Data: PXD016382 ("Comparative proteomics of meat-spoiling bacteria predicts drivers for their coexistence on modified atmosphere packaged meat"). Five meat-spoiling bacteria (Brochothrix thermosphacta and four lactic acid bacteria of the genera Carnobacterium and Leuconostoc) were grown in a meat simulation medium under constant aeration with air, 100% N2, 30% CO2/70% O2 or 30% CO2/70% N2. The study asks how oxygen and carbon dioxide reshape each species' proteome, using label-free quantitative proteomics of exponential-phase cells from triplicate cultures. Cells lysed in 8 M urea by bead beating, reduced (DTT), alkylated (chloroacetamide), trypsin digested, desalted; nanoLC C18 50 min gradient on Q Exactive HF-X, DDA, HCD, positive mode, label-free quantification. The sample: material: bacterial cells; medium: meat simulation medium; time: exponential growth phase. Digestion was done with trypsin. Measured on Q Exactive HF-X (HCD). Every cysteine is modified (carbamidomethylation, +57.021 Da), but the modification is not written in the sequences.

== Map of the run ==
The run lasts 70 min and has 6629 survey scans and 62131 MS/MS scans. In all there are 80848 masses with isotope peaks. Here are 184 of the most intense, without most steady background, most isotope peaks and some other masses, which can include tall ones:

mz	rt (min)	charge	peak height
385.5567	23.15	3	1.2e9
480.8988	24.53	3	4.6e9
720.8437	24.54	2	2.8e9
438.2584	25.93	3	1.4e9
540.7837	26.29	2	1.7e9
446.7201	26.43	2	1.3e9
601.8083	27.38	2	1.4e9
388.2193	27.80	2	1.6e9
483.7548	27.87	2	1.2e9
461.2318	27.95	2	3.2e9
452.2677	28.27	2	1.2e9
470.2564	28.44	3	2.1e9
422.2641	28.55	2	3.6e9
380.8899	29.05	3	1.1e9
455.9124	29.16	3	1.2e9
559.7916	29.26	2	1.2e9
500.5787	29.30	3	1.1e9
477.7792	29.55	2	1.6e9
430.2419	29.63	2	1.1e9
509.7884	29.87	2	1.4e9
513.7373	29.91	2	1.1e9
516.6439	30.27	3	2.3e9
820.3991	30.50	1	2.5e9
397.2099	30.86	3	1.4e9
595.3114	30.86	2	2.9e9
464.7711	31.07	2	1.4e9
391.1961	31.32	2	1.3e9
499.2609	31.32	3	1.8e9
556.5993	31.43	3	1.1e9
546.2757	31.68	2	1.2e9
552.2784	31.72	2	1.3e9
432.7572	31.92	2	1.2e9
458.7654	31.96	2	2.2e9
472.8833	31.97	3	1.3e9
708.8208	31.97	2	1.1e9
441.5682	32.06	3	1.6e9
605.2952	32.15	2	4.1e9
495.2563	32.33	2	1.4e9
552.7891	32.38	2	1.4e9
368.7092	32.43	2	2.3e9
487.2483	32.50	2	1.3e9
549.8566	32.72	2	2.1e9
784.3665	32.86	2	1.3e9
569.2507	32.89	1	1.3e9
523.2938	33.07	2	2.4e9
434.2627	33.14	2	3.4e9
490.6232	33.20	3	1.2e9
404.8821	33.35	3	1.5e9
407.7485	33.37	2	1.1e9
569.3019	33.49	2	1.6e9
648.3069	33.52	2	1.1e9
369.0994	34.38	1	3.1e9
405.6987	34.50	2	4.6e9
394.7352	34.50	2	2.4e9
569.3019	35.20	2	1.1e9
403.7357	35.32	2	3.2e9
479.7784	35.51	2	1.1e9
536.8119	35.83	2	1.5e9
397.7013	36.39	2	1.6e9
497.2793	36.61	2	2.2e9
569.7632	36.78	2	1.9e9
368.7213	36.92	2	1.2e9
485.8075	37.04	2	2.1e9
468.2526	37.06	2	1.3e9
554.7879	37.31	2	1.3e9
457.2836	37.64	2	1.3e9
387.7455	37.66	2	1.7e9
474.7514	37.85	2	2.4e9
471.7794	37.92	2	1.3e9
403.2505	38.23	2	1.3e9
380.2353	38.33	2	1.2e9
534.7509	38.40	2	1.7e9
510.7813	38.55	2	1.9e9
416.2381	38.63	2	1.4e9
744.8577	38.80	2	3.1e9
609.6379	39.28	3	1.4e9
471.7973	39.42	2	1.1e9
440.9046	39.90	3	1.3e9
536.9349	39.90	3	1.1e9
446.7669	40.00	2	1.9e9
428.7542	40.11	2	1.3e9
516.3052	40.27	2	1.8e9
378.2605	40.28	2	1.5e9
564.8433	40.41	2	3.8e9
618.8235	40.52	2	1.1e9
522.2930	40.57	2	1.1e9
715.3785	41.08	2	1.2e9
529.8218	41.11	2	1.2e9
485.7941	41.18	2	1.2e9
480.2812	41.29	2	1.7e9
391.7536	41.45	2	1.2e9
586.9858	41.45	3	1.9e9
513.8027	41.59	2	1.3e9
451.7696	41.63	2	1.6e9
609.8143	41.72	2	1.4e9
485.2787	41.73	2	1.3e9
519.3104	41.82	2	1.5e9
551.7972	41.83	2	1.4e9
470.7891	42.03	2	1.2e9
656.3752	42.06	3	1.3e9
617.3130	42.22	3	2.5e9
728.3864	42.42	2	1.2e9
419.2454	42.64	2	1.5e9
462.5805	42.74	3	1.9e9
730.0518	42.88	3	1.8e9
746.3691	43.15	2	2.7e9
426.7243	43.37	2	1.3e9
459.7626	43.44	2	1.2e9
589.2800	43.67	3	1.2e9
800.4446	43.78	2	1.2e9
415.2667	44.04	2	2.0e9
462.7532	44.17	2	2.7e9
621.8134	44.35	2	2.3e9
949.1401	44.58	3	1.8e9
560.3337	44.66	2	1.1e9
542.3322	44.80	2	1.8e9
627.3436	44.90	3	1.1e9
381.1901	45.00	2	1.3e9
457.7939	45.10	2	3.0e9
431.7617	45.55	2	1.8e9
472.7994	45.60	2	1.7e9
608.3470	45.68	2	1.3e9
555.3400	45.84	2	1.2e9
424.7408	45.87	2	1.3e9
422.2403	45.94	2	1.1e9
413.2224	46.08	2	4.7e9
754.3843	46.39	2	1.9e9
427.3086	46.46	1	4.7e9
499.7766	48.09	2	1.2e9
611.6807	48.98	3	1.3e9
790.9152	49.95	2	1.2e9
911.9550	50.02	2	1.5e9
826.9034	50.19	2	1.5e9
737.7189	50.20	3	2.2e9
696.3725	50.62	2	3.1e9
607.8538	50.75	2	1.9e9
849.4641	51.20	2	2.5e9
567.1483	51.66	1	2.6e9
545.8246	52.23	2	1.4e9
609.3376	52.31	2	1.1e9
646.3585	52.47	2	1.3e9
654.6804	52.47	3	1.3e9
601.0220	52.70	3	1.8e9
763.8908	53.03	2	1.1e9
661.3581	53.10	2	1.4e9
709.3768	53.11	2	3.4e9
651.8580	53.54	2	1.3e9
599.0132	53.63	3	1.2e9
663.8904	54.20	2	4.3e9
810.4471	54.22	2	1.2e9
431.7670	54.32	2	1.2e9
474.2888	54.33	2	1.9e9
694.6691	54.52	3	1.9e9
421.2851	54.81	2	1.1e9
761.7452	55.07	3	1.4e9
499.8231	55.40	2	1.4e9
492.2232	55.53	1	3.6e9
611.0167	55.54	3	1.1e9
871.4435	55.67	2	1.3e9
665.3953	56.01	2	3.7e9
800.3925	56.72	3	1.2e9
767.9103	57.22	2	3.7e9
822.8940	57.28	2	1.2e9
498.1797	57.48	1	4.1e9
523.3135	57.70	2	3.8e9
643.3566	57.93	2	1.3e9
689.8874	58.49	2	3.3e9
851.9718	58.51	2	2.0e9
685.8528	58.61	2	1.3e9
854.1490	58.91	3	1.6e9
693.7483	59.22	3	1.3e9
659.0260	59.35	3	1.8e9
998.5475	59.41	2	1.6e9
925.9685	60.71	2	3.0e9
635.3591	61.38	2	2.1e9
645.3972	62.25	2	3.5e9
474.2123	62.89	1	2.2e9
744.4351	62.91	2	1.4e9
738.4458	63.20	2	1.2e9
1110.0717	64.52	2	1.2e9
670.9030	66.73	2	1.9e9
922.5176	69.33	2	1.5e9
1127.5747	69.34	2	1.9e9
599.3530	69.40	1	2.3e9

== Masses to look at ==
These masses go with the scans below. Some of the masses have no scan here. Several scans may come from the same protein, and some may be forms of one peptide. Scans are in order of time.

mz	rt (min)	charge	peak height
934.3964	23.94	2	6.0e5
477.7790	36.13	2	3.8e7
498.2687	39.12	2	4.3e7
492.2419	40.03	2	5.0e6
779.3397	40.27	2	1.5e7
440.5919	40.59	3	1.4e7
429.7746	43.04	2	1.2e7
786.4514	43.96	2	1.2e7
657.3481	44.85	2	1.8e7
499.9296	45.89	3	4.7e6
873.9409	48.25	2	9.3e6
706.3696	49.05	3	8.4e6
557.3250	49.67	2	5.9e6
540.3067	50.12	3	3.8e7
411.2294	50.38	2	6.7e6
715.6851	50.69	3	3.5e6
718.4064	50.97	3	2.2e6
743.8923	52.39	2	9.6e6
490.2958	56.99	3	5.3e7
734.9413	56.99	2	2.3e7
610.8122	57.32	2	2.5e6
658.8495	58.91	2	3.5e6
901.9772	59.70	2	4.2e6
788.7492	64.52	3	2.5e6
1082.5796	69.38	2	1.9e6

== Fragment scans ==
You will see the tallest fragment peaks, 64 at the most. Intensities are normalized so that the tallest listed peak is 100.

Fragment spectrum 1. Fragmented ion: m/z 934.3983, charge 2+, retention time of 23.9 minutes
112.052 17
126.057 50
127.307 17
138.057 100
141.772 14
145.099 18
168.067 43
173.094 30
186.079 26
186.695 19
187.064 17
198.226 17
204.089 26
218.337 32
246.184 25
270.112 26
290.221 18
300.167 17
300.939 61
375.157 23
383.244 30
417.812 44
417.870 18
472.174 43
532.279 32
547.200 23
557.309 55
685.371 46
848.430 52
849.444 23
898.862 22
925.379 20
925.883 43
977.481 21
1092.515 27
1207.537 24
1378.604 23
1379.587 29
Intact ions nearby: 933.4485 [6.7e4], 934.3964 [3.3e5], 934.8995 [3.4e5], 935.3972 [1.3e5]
Peak identities: none made
Top hit: no reliable match

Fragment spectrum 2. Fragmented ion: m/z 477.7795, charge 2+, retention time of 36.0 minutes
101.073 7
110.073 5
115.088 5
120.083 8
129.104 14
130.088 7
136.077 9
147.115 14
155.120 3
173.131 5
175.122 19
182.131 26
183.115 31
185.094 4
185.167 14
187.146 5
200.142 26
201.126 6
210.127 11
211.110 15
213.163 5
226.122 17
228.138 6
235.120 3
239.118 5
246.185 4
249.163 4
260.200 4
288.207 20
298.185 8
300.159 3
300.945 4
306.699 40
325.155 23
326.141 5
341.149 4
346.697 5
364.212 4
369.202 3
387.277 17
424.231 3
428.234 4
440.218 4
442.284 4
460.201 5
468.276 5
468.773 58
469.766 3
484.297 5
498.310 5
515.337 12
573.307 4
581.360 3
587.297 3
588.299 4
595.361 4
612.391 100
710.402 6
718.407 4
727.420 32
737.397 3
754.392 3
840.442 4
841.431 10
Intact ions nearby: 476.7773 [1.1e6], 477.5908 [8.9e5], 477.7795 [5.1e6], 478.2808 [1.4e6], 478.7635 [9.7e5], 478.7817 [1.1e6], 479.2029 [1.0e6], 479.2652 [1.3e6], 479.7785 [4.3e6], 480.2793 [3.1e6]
Peak identities:
- 175.122: y(1) +R
- 288.207: y(2) +L
- 387.277: y(3) +V
- 515.337: y(4) +Q
- 612.391: y(5) +P
- 306.699: y(5)(2+)
- 727.420: y(6) +D
- 364.212: y(6)(2+)
- 228.138: b(2) +QV
- 440.218: b(4) +DP
- 498.310: y(4)-17
- 595.361: y(5)-17
- 298.185: y(5)-17(2+)
- 210.127: b(2)-18
- 211.110: b(2)-17
- 325.155: b(3)-18
- 326.141: b(3)-17
- 101.073: a(1)
- 200.142: a(2)
- 468.773: precursor-18(2+)
- 185.167: internal VL-28
- 213.163: internal VL
- 226.122: internal PQ
- 341.149: internal DPQ
Top hit: QVDPQVLR, 99%
Protein: Cysteine--tRNA ligase (cysS, A0AAW9JV84)

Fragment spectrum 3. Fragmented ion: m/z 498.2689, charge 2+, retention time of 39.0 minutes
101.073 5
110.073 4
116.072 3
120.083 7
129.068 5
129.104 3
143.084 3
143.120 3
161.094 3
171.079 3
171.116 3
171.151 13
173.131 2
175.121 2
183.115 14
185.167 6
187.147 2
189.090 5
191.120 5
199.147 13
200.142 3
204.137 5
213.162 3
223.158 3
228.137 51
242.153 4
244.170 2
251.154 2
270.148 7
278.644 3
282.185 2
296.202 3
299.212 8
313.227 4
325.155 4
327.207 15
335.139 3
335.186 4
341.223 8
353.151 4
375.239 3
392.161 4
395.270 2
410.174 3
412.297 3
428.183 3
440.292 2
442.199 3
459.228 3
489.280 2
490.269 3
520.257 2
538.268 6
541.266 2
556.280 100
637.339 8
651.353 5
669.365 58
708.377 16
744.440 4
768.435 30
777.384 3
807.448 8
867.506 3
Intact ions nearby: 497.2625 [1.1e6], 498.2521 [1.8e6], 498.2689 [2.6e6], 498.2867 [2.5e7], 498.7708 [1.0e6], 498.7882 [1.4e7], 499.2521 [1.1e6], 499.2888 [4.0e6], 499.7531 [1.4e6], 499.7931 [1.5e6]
Peak identities:
- 175.121: y(1) +R
- 375.239: y(3) +TV
- 490.269: y(4) +D
- 637.339: y(5) +F
- 708.377: y(6) +A
- 807.448: y(7) +V
- 189.090: b(2) +ST
- 171.079: b(2)-18
- 270.148: b(3)-18
- 161.094: a(2)
- 120.083: immonium F
Top hit: STVAFDTVR, 90%
Protein: Cysteine--tRNA ligase (cysS, A0AAW9JV84)

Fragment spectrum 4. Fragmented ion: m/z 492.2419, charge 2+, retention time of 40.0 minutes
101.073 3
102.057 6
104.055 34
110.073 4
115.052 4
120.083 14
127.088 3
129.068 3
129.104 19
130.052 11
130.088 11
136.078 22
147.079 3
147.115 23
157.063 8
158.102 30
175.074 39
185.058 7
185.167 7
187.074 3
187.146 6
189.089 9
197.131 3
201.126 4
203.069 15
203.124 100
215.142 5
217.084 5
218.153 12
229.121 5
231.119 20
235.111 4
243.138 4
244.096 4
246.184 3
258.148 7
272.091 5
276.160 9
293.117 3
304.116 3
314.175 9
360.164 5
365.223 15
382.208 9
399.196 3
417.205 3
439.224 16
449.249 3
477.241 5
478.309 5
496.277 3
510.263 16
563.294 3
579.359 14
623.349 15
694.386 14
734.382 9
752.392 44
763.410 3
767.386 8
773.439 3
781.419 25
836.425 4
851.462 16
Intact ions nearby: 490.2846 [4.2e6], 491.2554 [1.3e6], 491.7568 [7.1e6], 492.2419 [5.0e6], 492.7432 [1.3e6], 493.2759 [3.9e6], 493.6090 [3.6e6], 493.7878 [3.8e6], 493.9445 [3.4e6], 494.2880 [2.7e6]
Peak identities:
- 147.115: y(1) +K
- 218.153: y(2) +A
- 365.223: y(3) +F
- 478.309: y(4) +L
- 579.359: y(5) +T
- 694.386: y(6) +D
- 781.419: y(7) +S
- 203.069: b(2) +DS
- 129.104: y(1)-18
- 130.088: y(1)-17
- 201.126: y(2)-17
- 763.410: y(7)-18
- 382.208: y(7)-18(2+)
- 185.058: b(2)-18
- 272.091: b(3)-18
- 175.074: a(2)
- 304.116: internal SDT
- 417.205: internal SDTL
- 477.241: internal DTLF
- 120.083: immonium F
Top hit: DSSDTLFAK, 90%
Protein: Heavy metal translocating P-type ATPase (RAK27_07840, A0AAW9JYJ9)
Likely interfering peptide: MVELAYEK/2 at m/z 491.76, with b(2) 231.119, y(2) 276.160, b(3) 360.164, y(3) 439.224, y(4) 510.263, y(5) 623.349, y(6) 752.392, y(7) 851.462

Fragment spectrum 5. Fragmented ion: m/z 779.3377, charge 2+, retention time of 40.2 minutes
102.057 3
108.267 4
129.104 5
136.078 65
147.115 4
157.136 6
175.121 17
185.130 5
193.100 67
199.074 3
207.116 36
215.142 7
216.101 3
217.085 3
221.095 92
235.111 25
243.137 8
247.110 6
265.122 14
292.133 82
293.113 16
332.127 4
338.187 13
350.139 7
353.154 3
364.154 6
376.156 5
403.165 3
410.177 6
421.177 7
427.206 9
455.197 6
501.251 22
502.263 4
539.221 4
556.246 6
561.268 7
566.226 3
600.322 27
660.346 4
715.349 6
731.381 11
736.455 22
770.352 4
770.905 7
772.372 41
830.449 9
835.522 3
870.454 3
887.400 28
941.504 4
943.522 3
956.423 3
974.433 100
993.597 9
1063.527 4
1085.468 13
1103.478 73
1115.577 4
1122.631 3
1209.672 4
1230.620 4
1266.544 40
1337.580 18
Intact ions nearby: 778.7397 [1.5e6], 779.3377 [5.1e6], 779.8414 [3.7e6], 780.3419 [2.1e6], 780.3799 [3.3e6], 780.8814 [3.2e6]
Peak identities:
- 175.121: y(1) +R
- 338.187: y(2) +Y
- 501.251: y(3) +Y
- 600.322: y(4) +V
- 715.349: y(5) +D
- 772.372: y(6) +G
- 887.400: y(7) +D
- 974.433: y(8) +S
- 1103.478: y(9) +E
- 1266.544: y(10) +Y
- 1337.580: y(11) +A
- 221.095: b(2) +GY
- 292.133: b(3) +A
- 455.197: b(4) +Y
- 956.423: y(8)-18
- 1085.468: y(9)-18
- 566.226: b(5)-18
- 193.100: a(2)
- 427.206: a(4)
- 199.074: internal ES-18
- 207.116: internal YA-28
- 217.085: internal ES
- 235.111: internal YA
- 364.154: internal AYE
- 102.057: immonium E
- 136.078: immonium Y
Top hit: GYAYESDGDVYYR, 99%
Protein: Cysteine--tRNA ligase (cysS, A0AAW9JV84)

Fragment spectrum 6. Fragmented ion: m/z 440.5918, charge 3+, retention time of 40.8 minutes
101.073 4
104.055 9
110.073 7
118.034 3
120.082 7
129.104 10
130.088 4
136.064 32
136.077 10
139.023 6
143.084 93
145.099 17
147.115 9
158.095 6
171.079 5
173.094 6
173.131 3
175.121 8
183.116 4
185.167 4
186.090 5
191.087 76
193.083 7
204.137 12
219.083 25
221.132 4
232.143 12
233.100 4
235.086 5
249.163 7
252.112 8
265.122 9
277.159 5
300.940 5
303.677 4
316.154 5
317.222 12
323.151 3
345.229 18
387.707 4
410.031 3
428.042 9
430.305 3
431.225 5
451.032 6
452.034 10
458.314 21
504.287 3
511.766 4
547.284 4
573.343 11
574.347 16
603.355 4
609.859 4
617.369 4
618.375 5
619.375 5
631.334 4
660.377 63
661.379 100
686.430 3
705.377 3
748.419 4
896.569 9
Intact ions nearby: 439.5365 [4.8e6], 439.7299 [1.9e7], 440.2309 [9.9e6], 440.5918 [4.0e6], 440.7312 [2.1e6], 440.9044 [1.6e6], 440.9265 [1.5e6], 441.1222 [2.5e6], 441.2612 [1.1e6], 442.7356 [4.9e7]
Peak identities:
- 147.115: y(1) +K
- 204.137: y(2) +G
- 317.222: y(3) +L
- 430.305: y(4) +I
- 686.430: y(7) +ANA
- 896.569: y(9) +PL
- 609.859: y(12)(2+) +ANH
- 173.094: b(2) +TA
- 705.377: b(7)
- 129.104: y(1)-18
- 130.088: y(1)-17
- 145.099: a(2)
- 110.073: immonium H
Top hit: TANHPLANAILGK, 90%
Protein: Heavy metal translocating P-type ATPase (RAK27_07840, A0AAW9JYJ9)
Likely interfering peptide: SMSDIIGR/2 at m/z 439.73, with y(1) 175.121, b(2) 219.083, y(2) 232.143, y(3) 345.229, y(4) 458.314, y(5) 573.343, y(6) 660.377

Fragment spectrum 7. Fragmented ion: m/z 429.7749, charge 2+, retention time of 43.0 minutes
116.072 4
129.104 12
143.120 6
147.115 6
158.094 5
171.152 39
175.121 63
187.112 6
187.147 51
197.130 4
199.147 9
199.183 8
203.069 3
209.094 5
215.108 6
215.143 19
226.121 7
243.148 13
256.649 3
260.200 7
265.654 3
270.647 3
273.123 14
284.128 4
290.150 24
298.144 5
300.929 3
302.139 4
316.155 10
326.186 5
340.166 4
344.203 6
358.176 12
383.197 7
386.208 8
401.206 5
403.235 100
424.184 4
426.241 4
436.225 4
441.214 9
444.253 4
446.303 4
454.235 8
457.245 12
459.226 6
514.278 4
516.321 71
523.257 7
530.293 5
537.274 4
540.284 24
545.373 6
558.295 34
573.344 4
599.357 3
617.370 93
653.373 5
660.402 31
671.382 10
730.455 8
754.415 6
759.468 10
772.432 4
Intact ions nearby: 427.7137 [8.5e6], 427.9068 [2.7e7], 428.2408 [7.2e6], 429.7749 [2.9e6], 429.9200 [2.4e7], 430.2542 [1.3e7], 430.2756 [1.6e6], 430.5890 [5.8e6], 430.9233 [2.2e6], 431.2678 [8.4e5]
Peak identities:
- 147.115: y(1) +K
- 260.200: y(2) +L
- 446.303: y(4) +SV
- 545.373: y(5) +V
- 660.402: y(6) +D
- 759.468: y(7) +V
- 199.147: b(2) +VV
- 129.104: y(1)-18
- 215.143: y(4)-17(2+)
- 171.152: a(2)
Top hit: VVDVSVLK, 90%
Protein: Heavy metal translocating P-type ATPase (RAK27_07840, A0AAW9JYJ9)
Likely interfering peptide: NKDVTITLIDR/3 at m/z 429.92, with y(1) 175.121, b(2) 243.148, y(2) 290.150, b(3) 358.176, y(3) 403.235, b(4) 457.245, y(4) 516.321, b(5) 558.295, y(5) 617.370, b(6) 671.382, y(6) 730.455, b(7) 772.432

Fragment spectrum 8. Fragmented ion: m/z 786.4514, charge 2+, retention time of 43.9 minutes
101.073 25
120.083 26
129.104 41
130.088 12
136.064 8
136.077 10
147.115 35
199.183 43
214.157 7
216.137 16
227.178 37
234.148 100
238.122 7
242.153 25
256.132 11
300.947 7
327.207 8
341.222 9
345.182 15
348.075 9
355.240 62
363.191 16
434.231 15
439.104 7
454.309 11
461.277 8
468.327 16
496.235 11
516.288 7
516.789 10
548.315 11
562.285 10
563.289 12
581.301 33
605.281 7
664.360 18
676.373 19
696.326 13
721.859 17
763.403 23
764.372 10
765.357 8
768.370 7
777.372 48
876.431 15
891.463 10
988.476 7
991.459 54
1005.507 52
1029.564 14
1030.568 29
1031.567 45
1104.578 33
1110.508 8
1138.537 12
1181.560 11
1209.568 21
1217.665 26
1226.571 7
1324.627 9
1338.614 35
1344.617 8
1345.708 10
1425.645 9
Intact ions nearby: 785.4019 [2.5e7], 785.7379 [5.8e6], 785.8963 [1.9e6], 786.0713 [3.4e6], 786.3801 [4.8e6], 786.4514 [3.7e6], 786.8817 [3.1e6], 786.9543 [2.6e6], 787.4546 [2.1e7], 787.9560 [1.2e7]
Peak identities:
- 147.115: y(1) +K
- 234.148: y(2) +S
- 461.277: y(4) +NL
- 548.315: y(5) +S
- 676.373: y(6) +Q
- 763.403: y(7) +S
- 891.463: y(8) +Q
- 1005.507: y(9) +N
- 1104.578: y(10) +V
- 1217.665: y(11) +L
- 227.178: b(2) +IL
- 355.240: b(3) +Q
- 468.327: b(4) +L
- 129.104: y(1)-18
- 130.088: y(1)-17
- 216.137: y(2)-18
- 988.476: y(9)-17
- 664.360: y(12)-18(2+)
- 199.183: a(2)
- 214.157: internal LQ-28
- 242.153: internal LQ
- 327.207: internal LVN
- 341.222: internal QLV
- 454.309: internal LQLV
- 101.073: immonium Q
Top hit: ILQLVNQSQSNLSK, 99%
Protein: Heavy metal translocating P-type ATPase (RAK27_07840, A0AAW9JYJ9)
Likely interfering peptide: ERNETFVDFAESK/2 at m/z 786.38, with y(3) 363.191, y(4) 434.231, y(5) 581.301, y(6) 696.326, b(7) 876.431, b(8) 991.459, b(9) 1138.537, b(10) 1209.568, b(11) 1338.614, b(12) 1425.645

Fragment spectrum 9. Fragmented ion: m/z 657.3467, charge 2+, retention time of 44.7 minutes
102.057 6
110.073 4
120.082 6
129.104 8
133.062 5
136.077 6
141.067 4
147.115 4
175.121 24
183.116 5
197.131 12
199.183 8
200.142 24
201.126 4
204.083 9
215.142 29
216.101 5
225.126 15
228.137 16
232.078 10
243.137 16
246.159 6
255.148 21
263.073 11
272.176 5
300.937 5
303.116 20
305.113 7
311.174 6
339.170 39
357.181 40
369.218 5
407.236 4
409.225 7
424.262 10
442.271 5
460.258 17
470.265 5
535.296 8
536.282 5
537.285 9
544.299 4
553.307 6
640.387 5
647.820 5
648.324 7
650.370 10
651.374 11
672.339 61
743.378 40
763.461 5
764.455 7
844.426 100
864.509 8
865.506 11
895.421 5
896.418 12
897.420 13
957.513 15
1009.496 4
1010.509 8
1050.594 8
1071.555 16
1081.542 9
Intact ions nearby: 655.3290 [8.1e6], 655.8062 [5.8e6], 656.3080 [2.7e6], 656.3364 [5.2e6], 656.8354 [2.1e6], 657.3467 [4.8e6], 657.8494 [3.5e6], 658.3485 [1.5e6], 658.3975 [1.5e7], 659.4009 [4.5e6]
Peak identities:
- 175.121: y(1) +R
- 460.258: y(4) +VAD
- 672.339: y(6) +PD
- 743.378: y(7) +A
- 844.426: y(8) +T
- 957.513: y(9) +I
- 1071.555: y(10) +N
- 536.282: y(10)(2+)
- 243.137: b(2) +EL
- 357.181: b(3) +N
- 470.265: b(4) +I
- 225.126: b(2)-18
- 339.170: b(3)-18
- 553.307: b(5)-18
- 102.057: a(1)
- 215.142: a(2)
- 442.271: a(4)
- 200.142: internal LN-28
- 228.137: internal LN
Top hit: ELNITAPDVADR, 99%
Protein: Cysteine--tRNA ligase (cysS, A0AAW9JV84)

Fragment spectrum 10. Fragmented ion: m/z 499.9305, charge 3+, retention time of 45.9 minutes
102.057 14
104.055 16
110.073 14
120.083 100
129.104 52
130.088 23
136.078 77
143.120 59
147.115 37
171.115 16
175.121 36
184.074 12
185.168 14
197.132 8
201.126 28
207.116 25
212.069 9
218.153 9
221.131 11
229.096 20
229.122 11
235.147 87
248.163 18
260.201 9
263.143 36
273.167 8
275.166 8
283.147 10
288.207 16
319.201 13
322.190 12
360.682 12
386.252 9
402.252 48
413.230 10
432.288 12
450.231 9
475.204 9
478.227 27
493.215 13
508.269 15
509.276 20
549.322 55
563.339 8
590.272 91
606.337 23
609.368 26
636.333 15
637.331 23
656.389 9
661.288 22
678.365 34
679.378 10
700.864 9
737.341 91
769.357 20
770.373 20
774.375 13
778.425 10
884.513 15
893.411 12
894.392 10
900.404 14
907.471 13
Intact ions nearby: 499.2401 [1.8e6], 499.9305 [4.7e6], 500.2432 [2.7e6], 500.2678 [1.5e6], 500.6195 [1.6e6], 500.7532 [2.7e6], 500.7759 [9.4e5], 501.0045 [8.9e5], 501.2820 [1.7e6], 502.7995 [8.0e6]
Peak identities:
- 147.115: y(1) +K
- 248.163: y(2) +T
- 319.201: y(3) +A
- 432.288: y(4) +L
- 778.425: y(7) +CSV
- 907.471: y(8) +E
- 700.864: y(12)(2+)
- 478.227: b(4)
- 360.682: b(6)(2+) +IE
- 129.104: y(1)-18
- 130.088: y(1)-17
- 450.231: a(4)
- 102.057: immonium E
- 110.073: immonium H
Top hit: PGWHIECSVLATK, 90%
Protein: Cysteine--tRNA ligase (cysS, A0AAW9JV84)

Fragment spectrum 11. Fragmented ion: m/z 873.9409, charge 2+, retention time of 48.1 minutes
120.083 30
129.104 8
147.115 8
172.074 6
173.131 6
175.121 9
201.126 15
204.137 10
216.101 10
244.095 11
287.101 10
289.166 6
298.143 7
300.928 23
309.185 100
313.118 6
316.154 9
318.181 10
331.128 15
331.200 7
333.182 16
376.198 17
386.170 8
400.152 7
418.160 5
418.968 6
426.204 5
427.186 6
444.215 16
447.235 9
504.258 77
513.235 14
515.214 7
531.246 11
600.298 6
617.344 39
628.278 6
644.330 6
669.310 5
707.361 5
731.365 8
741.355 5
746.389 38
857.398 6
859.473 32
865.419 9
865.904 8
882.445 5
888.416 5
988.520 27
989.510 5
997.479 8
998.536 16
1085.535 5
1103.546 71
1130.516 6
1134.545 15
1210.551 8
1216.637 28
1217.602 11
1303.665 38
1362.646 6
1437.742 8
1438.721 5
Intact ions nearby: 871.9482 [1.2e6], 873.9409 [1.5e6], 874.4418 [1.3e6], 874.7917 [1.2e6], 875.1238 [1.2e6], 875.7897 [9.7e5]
Peak identities:
- 175.121: y(1) +R
- 289.166: y(2) +N
- 376.198: y(3) +S
- 447.235: y(4) +A
- 504.258: y(5) +G
- 617.344: y(6) +I
- 746.389: y(7) +E
- 859.473: y(8) +L
- 988.520: y(9) +E
- 1103.546: y(10) +D
- 1216.637: y(11) +I
- 1303.665: y(12) +S
- 201.126: b(2) +LS
- 316.154: b(3) +D
- 444.215: b(4) +Q
- 531.246: b(5) +S
- 644.330: b(6) +I
- 1085.535: y(10)-18
- 707.361: y(13)-18(2+)
- 298.143: b(3)-18
- 426.204: b(4)-18
- 427.186: b(4)-17
- 513.235: b(5)-18
- 741.355: b(7)-18
- 173.131: a(2)
- 865.419: precursor-17(2+)
- 216.101: internal QS
- 244.095: internal DQ
- 313.118: internal SDQ-18
- 331.128: internal SDQ
- 418.160: internal SDQS
Top hit: LSDQSIDELEIGASNR, 99%
Protein: Cysteine--tRNA ligase (cysS, A0AAW9JV84)

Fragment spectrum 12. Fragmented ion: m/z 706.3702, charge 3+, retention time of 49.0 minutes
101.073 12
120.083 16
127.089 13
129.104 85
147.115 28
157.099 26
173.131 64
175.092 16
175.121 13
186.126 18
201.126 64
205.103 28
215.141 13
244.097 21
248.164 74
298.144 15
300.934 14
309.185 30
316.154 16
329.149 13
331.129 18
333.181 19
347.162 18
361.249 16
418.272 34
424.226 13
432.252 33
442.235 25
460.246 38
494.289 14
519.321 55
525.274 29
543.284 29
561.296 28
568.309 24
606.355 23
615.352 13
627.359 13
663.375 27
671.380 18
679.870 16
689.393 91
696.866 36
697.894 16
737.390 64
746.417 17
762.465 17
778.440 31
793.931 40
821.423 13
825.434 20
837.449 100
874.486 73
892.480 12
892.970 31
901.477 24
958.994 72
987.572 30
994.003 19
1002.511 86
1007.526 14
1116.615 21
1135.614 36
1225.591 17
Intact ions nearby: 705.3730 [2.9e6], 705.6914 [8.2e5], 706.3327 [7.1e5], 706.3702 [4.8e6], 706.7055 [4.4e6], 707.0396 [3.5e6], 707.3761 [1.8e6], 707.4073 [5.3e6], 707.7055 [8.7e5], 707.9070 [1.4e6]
Compared with scan 11, this peptide measures about 370.22 Da heavier. Shared peaks include that scan's b(2) and b(3). Shifted by that mass: scan 11's y(5) to 874.486 (y(8) here), y(6) to 987.572 (y(9) here), y(7) to 1116.615 (y(10) here).
Peak identities:
- 147.115: y(1) +K
- 874.486: y(8)
- 987.572: y(9) +I
- 494.289: y(9)(2+)
- 1116.615: y(10) +E
- 615.352: y(11)(2+) +L
- 679.870: y(12)(2+) +E
- 737.390: y(13)(2+) +D
- 793.931: y(14)(2+) +I
- 837.449: y(15)(2+) +S
- 901.477: y(16)(2+) +Q
- 958.994: y(17)(2+) +D
- 1002.511: y(18)(2+) +S
- 201.126: b(2) +LS
- 316.154: b(3) +D
- 129.104: y(1)-18
- 892.480: y(16)-18(2+)
- 892.970: y(16)-17(2+)
- 994.003: y(18)-17(2+)
- 298.144: b(3)-18
- 173.131: a(2)
- 244.097: internal DQ
- 331.129: internal SDQ
- 101.073: immonium Q
Top hit: LSDQSIDELEIGASNRLEK, 99%
Protein: Cysteine--tRNA ligase (cysS, A0AAW9JV84)

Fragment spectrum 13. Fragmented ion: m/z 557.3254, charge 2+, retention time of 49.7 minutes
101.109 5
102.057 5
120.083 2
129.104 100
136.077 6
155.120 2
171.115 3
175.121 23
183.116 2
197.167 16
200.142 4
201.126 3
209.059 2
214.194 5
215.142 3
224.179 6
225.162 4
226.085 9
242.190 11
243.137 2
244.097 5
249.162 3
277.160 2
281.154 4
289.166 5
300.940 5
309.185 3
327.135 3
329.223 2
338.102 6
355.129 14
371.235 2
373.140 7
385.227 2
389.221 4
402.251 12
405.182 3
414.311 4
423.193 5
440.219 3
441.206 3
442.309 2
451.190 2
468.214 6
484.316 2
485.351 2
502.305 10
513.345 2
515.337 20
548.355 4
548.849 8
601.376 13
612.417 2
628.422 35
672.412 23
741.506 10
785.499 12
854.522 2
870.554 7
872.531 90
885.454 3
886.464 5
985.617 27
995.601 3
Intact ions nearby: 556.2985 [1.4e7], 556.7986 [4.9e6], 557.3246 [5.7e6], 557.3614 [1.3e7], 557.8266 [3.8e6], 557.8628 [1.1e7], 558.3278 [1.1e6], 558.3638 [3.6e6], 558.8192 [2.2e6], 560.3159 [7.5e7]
Peak identities:
- 175.121: y(1) +R
- 289.166: y(2) +N
- 402.251: y(3) +L
- 515.337: y(4) +L
- 628.422: y(5) +L
- 741.506: y(6) +I
- 870.554: y(7) +E
- 244.097: b(2) +EN
- 373.140: b(3) +E
- 385.227: y(3)-17
- 226.085: b(2)-18
- 355.129: b(3)-18
- 468.214: b(4)-18
- 102.057: a(1)
Top hit: ENEILLLNR, 99%
Protein: 8-oxo-dGTP diphosphatase (RAK27_05545, A0AAW9JRH2)
Likely interfering peptide: KISLAVLVDR/2 at m/z 557.36, with b(2) 242.190, b(3) 329.223, y(3) 389.221, b(4) 442.309, y(4) 502.305, b(5) 513.345, y(5) 601.376, b(6) 612.417, y(6) 672.412, y(7) 785.499, y(8) 872.531, y(9) 985.617

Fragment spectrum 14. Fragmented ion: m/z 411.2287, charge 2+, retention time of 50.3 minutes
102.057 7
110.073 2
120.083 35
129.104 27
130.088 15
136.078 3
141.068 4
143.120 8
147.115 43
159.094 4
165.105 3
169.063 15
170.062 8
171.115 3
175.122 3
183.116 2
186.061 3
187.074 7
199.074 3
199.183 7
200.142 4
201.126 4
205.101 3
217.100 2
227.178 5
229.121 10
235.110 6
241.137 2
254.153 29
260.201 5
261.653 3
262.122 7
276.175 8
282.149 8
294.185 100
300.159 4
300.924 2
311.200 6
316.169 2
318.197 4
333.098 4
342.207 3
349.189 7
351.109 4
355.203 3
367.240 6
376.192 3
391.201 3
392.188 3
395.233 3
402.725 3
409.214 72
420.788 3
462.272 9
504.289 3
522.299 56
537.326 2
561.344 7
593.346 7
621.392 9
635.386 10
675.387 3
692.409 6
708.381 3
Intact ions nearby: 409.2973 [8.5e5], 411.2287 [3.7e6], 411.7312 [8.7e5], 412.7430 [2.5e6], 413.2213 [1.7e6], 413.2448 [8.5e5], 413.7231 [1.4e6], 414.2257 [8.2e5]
Peak identities:
- 147.115: y(1) +K
- 294.185: y(2) +F
- 409.214: y(3) +D
- 522.299: y(4) +L
- 261.653: y(4)(2+)
- 635.386: y(5) +I
- 318.197: y(5)(2+)
- 692.409: y(6) +G
- 187.074: b(2) +EG
- 300.159: b(3) +I
- 129.104: y(1)-18
- 130.088: y(1)-17
- 276.175: y(2)-18
- 391.201: y(3)-18
- 392.188: y(3)-17
- 504.289: y(4)-18
- 675.387: y(6)-17
- 169.063: b(2)-18
- 282.149: b(3)-18
- 395.233: b(4)-18
- 102.057: a(1)
- 143.120: internal GI-28
- 171.115: internal GI
- 199.183: internal IL-28
- 201.126: internal LD-28
- 227.178: internal IL
- 229.121: internal LD
- 342.207: internal ILD
- 376.192: internal LDF
- 120.083: immonium F
Top hit: EGILDFK, 95%
Protein: 8-oxo-dGTP diphosphatase (RAK27_05545, A0AAW9JRH2)

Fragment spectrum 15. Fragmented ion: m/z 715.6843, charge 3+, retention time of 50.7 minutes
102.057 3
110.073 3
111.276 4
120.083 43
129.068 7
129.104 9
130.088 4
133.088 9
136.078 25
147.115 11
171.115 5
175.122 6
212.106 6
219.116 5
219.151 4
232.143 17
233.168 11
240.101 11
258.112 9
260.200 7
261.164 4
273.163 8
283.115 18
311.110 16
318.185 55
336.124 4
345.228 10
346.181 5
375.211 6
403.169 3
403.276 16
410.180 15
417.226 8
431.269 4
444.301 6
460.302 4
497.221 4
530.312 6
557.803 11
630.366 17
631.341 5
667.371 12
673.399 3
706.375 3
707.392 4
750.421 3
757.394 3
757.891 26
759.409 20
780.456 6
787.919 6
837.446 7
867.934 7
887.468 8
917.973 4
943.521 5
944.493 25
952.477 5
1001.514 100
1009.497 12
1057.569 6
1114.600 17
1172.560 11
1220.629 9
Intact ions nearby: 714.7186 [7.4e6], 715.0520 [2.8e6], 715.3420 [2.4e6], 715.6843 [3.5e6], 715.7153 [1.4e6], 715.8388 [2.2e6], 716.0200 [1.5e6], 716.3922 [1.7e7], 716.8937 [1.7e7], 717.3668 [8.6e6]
Peak identities:
- 175.122: y(1) +R
- 417.226: y(4) +GNA
- 530.312: y(5) +I
- 667.371: y(6) +H
- 780.456: y(7) +I
- 943.521: y(8) +Y
- 1057.569: y(9) +N
- 1220.629: y(10) +Y
- 759.409: y(13)(2+) +PTV
- 787.919: y(14)(2+) +G
- 867.934: y(15)(2+) +C
- 311.110: b(2) +M(+15.99)Y
- 410.180: b(3) +V
- 346.181: b(3)-64
- 283.115: a(2)
- 110.073: immonium H
- 136.078: immonium Y
Top hit: M(+15.99)YVCGPTVYNYIHIGNAR with an M+1 precursor, 99%
Protein: Cysteine--tRNA ligase (cysS, A0AAW9JV84)

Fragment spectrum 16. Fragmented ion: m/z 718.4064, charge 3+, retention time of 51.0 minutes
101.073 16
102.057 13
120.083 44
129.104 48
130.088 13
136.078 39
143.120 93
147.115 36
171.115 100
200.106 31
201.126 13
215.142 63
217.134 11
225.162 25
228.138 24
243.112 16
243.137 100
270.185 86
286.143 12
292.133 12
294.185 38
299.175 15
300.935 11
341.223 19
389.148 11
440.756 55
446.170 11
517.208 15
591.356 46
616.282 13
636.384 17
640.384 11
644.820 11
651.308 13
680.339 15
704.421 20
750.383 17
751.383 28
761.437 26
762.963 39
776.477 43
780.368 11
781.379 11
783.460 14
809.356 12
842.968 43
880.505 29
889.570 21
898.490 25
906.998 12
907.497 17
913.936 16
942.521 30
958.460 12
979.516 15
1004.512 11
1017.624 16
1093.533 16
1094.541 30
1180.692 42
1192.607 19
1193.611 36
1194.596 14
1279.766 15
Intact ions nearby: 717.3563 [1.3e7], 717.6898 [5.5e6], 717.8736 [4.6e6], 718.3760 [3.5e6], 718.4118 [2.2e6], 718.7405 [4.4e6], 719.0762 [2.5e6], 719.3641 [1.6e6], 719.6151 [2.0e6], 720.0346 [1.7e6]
Peak identities:
- 147.115: y(1) +K
- 294.185: y(2) +F
- 591.356: y(5) +PTV
- 776.477: y(7) +GK
- 889.570: y(8) +I
- 1017.624: y(9) +Q
- 1180.692: y(10) +Y
- 1279.766: y(11) +V
- 640.384: y(11)(2+)
- 761.437: y(14)(2+) +NGA
- 842.968: y(15)(2+) +Y
- 906.998: y(16)(2+) +Q
- 942.521: y(17)(2+) +A
- 171.115: b(2) +GL
- 270.185: b(3) +V
- 341.223: b(4) +A
- 129.104: y(1)-18
- 130.088: y(1)-17
- 898.490: y(16)-17(2+)
- 143.120: a(2)
- 200.106: internal AQ
- 201.126: internal TV
- 228.138: internal GAV
- 243.112: internal NGA
- 292.133: internal QY
- 299.175: internal VAQ
- 101.073: immonium Q
- 120.083: immonium F
- 136.078: immonium Y
- 907.497: y(16)(2+) isotope
Top hit: GLVAQYNGAVYQIGKPTVFK, 99%
Protein: Heavy metal translocating P-type ATPase (RAK27_07840, A0AAW9JYJ9)

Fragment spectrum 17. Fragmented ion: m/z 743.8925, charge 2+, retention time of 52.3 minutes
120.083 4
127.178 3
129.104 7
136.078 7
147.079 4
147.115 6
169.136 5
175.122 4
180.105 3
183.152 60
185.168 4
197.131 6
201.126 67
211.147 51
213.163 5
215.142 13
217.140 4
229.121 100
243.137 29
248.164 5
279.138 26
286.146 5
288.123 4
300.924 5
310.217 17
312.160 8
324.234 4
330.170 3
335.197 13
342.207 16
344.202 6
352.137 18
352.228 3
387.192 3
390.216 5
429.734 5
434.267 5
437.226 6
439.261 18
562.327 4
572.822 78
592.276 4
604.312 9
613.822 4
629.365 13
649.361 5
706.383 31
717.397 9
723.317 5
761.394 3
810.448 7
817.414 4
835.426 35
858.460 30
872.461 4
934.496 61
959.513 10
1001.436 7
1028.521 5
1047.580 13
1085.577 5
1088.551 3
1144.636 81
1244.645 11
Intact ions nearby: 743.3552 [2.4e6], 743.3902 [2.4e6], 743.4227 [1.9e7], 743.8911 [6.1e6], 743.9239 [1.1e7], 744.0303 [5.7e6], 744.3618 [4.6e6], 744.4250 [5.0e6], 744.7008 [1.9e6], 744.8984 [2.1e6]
Peak identities:
- 175.122: y(1) +R
- 858.460: y(7)
- 429.734: y(7)(2+)
- 959.513: y(8) +T
- 1088.551: y(9) +E
- 1244.645: y(11) +VG
- 243.137: b(2) +IE
- 342.207: b(3) +V
- 613.822: y(11)-18(2+)
- 215.142: a(2)
Top hit: IEVGETPLECALR, 90%
Protein: 8-oxo-dGTP diphosphatase (RAK27_05545, A0AAW9JRH2)
Likely interfering peptide: DILPIVEGSQVSTK/2 at m/z 743.43, with y(1) 147.115, b(2) 229.121, y(2) 248.164, y(3) 335.197, y(4) 434.267, b(4) 439.261, y(5) 562.327, y(6) 649.361, y(7) 706.383, y(8) 835.426, y(9) 934.496, y(10) 1047.580, y(11) 1144.636

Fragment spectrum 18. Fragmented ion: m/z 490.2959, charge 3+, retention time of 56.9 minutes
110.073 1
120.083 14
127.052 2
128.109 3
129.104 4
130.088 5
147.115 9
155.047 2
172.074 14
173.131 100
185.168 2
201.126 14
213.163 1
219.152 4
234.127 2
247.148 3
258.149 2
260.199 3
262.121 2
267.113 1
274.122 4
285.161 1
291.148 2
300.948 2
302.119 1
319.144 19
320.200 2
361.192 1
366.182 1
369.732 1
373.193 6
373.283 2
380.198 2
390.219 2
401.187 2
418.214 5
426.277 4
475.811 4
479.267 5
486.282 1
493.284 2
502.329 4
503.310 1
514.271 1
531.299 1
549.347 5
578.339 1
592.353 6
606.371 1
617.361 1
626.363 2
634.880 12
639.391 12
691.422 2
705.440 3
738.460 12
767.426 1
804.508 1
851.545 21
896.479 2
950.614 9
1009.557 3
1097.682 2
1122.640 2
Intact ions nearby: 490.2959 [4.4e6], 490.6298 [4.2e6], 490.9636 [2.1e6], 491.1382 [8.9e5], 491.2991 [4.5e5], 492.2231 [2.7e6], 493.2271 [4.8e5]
Peak identities:
- 147.115: y(1) +K
- 260.199: y(2) +I
- 373.283: y(3) +L
- 502.329: y(4) +E
- 639.391: y(5) +H
- 320.200: y(5)(2+)
- 738.460: y(6) +V
- 369.732: y(6)(2+)
- 851.545: y(7) +L
- 426.277: y(7)(2+)
- 950.614: y(8) +V
- 475.811: y(8)(2+)
- 1097.682: y(9) +F
- 549.347: y(9)(2+)
- 606.371: y(10)(2+) +N
- 634.880: y(11)(2+) +G
- 691.422: y(12)(2+) +L
- 201.126: b(2) +SL
- 258.149: b(3) +G
- 129.104: y(1)-18
- 130.088: y(1)-17
- 626.363: y(11)-17(2+)
- 173.131: a(2)
- 172.074: internal GN
- 185.168: internal VL-28
- 213.163: internal VL
- 219.152: internal FV-28
- 234.127: internal NF-28
- 247.148: internal FV
- 262.121: internal NF
- 267.113: internal HE
- 285.161: internal LGN
- 319.144: internal GNF
- 361.192: internal NFV
- 366.182: internal VHE
- 380.198: internal HEL
- 418.214: internal GNFV
- 479.267: internal LVHE
- 493.284: internal HELI
- 110.073: immonium H
- 120.083: immonium F
Top hit: SLGNFVLVHELIK, 99%
Protein: Cysteine--tRNA ligase (cysS, A0AAW9JV84)

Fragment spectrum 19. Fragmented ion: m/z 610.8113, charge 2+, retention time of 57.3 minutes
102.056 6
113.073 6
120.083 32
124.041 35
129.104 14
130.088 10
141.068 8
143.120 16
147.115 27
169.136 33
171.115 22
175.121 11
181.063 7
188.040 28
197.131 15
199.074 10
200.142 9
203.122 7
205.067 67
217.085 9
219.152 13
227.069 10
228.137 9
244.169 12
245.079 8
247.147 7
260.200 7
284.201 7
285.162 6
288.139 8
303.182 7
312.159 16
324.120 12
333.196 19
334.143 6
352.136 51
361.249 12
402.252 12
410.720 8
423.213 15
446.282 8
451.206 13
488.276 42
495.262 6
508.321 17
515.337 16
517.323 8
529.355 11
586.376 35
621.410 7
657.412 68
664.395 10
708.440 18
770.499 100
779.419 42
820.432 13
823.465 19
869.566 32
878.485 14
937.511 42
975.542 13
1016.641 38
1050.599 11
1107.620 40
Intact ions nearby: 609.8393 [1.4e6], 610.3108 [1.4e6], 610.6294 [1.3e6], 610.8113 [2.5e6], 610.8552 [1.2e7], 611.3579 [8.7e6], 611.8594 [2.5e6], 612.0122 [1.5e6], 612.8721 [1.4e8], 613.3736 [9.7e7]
Peak identities:
- 147.115: y(1) +K
- 333.196: y(2) +W
- 446.282: y(3) +L
- 517.323: y(4) +A
- 664.395: y(5) +F
- 779.419: y(6) +D
- 878.485: y(7) +V
- 975.542: y(8) +P
- 488.276: y(8)(2+)
- 245.079: b(2) +ED
- 129.104: y(1)-18
- 130.088: y(1)-17
- 227.069: b(2)-18
- 324.120: b(3)-18
- 102.056: a(1)
- 217.085: a(2)
- 312.159: internal DPV
- 334.143: internal DFA
- 120.083: immonium F
Top hit: EDPVDFALWK with an M+1 precursor, 99%
Protein: Cysteine--tRNA ligase (cysS, A0AAW9JV84)

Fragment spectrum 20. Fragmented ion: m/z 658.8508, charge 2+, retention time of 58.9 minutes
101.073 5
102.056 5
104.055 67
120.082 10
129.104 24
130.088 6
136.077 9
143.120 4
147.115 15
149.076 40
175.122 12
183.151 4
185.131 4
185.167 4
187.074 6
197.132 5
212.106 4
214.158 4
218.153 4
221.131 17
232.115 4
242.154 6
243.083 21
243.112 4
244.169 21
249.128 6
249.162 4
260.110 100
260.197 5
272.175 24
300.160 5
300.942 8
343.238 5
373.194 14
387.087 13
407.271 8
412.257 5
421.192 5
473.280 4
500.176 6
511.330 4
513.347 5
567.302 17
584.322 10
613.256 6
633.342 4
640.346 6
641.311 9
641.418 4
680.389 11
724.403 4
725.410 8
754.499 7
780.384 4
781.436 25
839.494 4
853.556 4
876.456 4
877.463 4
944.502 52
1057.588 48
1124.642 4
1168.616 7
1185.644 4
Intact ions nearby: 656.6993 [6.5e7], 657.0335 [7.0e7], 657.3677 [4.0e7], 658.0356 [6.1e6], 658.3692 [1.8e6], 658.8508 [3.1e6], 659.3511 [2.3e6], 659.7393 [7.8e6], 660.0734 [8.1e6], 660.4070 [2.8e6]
Peak identities:
- 147.115: y(1) +K
- 260.197: y(2) +L
- 407.271: y(3) +F
- 567.302: y(4) +C
- 680.389: y(5) +L
- 781.436: y(6) +T
- 944.502: y(7) +Y
- 1057.588: y(8) +I
- 1185.644: y(9) +Q
- 260.110: b(2) +MQ
- 373.194: b(3) +I
- 129.104: y(1)-18
- 130.088: y(1)-17
- 1168.616: y(9)-17
- 584.322: y(9)-18(2+)
- 243.083: b(2)-17
- 232.115: a(2)
- 214.158: internal QI-28
- 242.154: internal QI
- 421.192: internal LCF
- 101.073: immonium Q
- 104.055: immonium M
- 120.082: immonium F
- 136.077: immonium Y
Top hit: MQIYTLCFLK, 99%
Protein: 8-oxo-dGTP diphosphatase (RAK27_05545, A0AAW9JRH2)
Likely interfering peptide: IKLGLDLANGEVLQAVVPK/3 at m/z 659.74, with y(2) 244.169, y(3) 343.238, y(5) 513.347, y(8) 853.556, b(11) 1124.642

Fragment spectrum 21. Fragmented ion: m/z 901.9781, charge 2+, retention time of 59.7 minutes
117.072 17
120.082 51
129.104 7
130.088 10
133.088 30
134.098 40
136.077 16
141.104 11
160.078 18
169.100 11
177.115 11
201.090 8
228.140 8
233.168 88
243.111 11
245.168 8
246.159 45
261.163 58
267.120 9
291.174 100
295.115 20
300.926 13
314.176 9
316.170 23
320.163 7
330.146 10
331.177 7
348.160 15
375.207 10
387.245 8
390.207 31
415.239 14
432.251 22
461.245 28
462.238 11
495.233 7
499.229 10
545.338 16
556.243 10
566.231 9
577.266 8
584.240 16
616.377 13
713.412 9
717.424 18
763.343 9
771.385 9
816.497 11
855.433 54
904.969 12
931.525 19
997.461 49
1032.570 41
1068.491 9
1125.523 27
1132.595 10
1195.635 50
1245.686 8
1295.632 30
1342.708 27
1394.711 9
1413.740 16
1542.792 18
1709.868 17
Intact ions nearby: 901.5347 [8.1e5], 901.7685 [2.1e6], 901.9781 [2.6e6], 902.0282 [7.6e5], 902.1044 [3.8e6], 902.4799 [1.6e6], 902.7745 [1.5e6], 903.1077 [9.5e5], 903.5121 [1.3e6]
Peak identities:
- 432.251: y(4)
- 545.338: y(5) +L
- 616.377: y(6) +A
- 717.424: y(7) +T
- 816.497: y(8) +V
- 931.525: y(9) +D
- 1032.570: y(10) +T
- 1195.635: y(11) +Y
- 1342.708: y(12) +F
- 1413.740: y(13) +A
- 1542.792: y(14) +E
- 261.163: b(2) +FI
- 390.207: b(3) +E
- 461.245: b(4) +A
- 771.385: b(6) +FY
- 129.104: y(1)-18
- 130.088: y(1)-17
- 233.168: a(2)
- 201.090: internal EA
- 314.176: internal IEA
- 348.160: internal EAF
- 120.082: immonium F
- 136.077: immonium Y
Top hit: FIEAFYTDVTALGVEK, 99%
Protein: Cysteine--tRNA ligase (cysS, A0AAW9JV84)

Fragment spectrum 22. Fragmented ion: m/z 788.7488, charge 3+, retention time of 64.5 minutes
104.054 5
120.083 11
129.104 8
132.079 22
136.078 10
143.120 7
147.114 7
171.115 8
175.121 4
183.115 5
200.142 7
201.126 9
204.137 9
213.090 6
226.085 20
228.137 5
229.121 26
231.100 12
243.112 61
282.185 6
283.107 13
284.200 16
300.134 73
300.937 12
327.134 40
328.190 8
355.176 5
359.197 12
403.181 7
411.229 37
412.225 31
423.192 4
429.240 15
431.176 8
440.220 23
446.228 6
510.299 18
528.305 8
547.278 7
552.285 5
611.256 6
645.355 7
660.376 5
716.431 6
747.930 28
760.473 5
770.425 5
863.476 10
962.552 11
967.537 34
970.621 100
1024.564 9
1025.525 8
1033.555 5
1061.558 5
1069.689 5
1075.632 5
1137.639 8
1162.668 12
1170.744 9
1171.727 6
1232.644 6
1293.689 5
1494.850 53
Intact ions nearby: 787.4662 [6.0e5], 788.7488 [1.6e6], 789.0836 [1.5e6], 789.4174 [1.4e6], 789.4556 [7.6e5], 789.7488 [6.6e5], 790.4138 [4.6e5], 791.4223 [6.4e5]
Peak identities:
- 147.114: y(1) +K
- 359.197: y(3) +PD
- 446.228: y(4) +S
- 547.278: y(5) +T
- 1137.639: y(10)
- 1494.850: y(13) +PFI
- 747.930: y(13)(2+)
- 967.537: y(17)(2+)
- 1061.558: y(19)(2+) +GM
- 243.112: b(2) +NQ
- 300.134: b(3) +G
- 431.176: b(4) +M
- 129.104: y(1)-18
- 226.085: b(2)-17
- 283.107: b(3)-17
- 403.181: a(4)
- 327.134: internal PDN
- 440.220: internal PDNI
- 104.054: immonium M
- 120.083: immonium F
Top hit: NQGMPDNIPFILNHLLTSPDK, 90%
Protein: 8-oxo-dGTP diphosphatase (RAK27_05545, A0AAW9JRH2)

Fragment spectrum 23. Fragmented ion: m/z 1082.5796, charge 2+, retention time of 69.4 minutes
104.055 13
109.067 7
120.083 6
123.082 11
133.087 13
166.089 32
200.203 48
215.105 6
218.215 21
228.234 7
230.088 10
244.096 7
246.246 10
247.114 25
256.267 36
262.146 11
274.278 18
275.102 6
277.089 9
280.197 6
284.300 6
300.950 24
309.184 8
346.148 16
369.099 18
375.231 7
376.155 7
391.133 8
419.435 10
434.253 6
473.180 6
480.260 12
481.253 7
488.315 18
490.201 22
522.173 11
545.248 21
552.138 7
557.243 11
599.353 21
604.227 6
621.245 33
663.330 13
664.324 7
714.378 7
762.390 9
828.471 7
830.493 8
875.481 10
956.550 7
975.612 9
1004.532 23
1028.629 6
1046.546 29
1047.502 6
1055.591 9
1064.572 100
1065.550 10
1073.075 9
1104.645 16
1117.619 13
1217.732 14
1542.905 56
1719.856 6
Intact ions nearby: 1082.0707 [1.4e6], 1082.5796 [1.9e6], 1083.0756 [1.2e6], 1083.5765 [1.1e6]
Peak identities:
- 262.146: y(2) +DK
- 375.231: y(3) +I
- 488.315: y(4) +L
- 975.612: y(8)
- 1104.645: y(9) +E
- 1217.732: y(10) +I
- 1542.905: y(13) +PDI
- 247.114: b(2) +VM(+15.99)
- 376.155: b(3) +E
- 490.201: b(4) +N
- 621.245: b(5) +M
- 828.471: y(14)-18(2+)
- 473.180: b(4)-17
- 557.243: b(5)-64
- 604.227: b(5)-17
- 1073.075: precursor-18(2+)
- 391.133: internal M(+15.99)EN
- 522.173: internal M(+15.99)ENM
- 104.055: immonium M
- 120.083: immonium F
Top hit: VM(+15.99)ENMPDIIEFIQVLIDK with an M+1 precursor, 90%
Protein: Cysteine--tRNA ligase (cysS, A0AAW9JV84)

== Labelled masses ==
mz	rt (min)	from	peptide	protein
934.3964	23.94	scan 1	unassigned	-
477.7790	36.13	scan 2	QVDPQVLR	cysS
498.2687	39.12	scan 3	STVAFDTVR	cysS
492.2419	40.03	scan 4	DSSDTLFAK	Heavy metal translocating P-type ATPase (A0AAW9JYJ9)
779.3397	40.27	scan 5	GYAYESDGDVYYR	cysS
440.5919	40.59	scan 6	TANHPLANAILGK	Heavy metal translocating P-type ATPase (A0AAW9JYJ9)
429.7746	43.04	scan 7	VVDVSVLK	Heavy metal translocating P-type ATPase (A0AAW9JYJ9)
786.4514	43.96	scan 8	ILQLVNQSQSNLSK	Heavy metal translocating P-type ATPase (A0AAW9JYJ9)
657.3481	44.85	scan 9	ELNITAPDVADR	cysS
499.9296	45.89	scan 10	PGWHIECSVLATK	cysS
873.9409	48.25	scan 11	LSDQSIDELEIGASNR	cysS
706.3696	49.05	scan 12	LSDQSIDELEIGASNRLEK	cysS
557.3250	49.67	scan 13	ENEILLLNR	8-oxo-dGTP diphosphatase (A0AAW9JRH2)
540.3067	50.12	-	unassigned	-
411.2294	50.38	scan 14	EGILDFK	8-oxo-dGTP diphosphatase (A0AAW9JRH2)
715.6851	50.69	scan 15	M(+15.99)YVCGPTVYNYIHIGNAR with an M+1 precursor	cysS
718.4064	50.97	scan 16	GLVAQYNGAVYQIGKPTVFK	Heavy metal translocating P-type ATPase (A0AAW9JYJ9)
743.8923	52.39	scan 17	IEVGETPLECALR	8-oxo-dGTP diphosphatase (A0AAW9JRH2)
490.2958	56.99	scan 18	SLGNFVLVHELIK	cysS
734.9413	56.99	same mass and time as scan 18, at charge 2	SLGNFVLVHELIK	cysS
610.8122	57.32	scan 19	EDPVDFALWK with an M+1 precursor	cysS
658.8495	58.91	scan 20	MQIYTLCFLK	8-oxo-dGTP diphosphatase (A0AAW9JRH2)
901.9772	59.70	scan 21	FIEAFYTDVTALGVEK	cysS
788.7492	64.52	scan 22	NQGMPDNIPFILNHLLTSPDK	8-oxo-dGTP diphosphatase (A0AAW9JRH2)
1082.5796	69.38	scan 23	VM(+15.99)ENMPDIIEFIQVLIDK with an M+1 precursor	cysS

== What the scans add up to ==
- Scans 2, 3, 5, 9, 10, 11, 12, 15, 18, 19, 21 and 23: 12 peptides of Cysteine--tRNA ligase (cysS, A0AAW9JV84). These scans cover residues 25-51, 80-107, 114-144, 154-172, 179-188, 206-218 and 273-293 of its 469 residues.
- Scans 4, 6, 7, 8 and 16: 5 peptides of Heavy metal translocating P-type ATPase (RAK27_07840, A0AAW9JYJ9). These scans cover residues 161-168, 232-254, 387-399 and 417-436 of its 649 residues.
- Scans 13, 14, 17, 20 and 22: 5 peptides of 8-oxo-dGTP diphosphatase (RAK27_05545, A0AAW9JRH2). These scans cover residues 1-10, 12-20, 36-48, 100-106 and 116-136 of its 156 residues.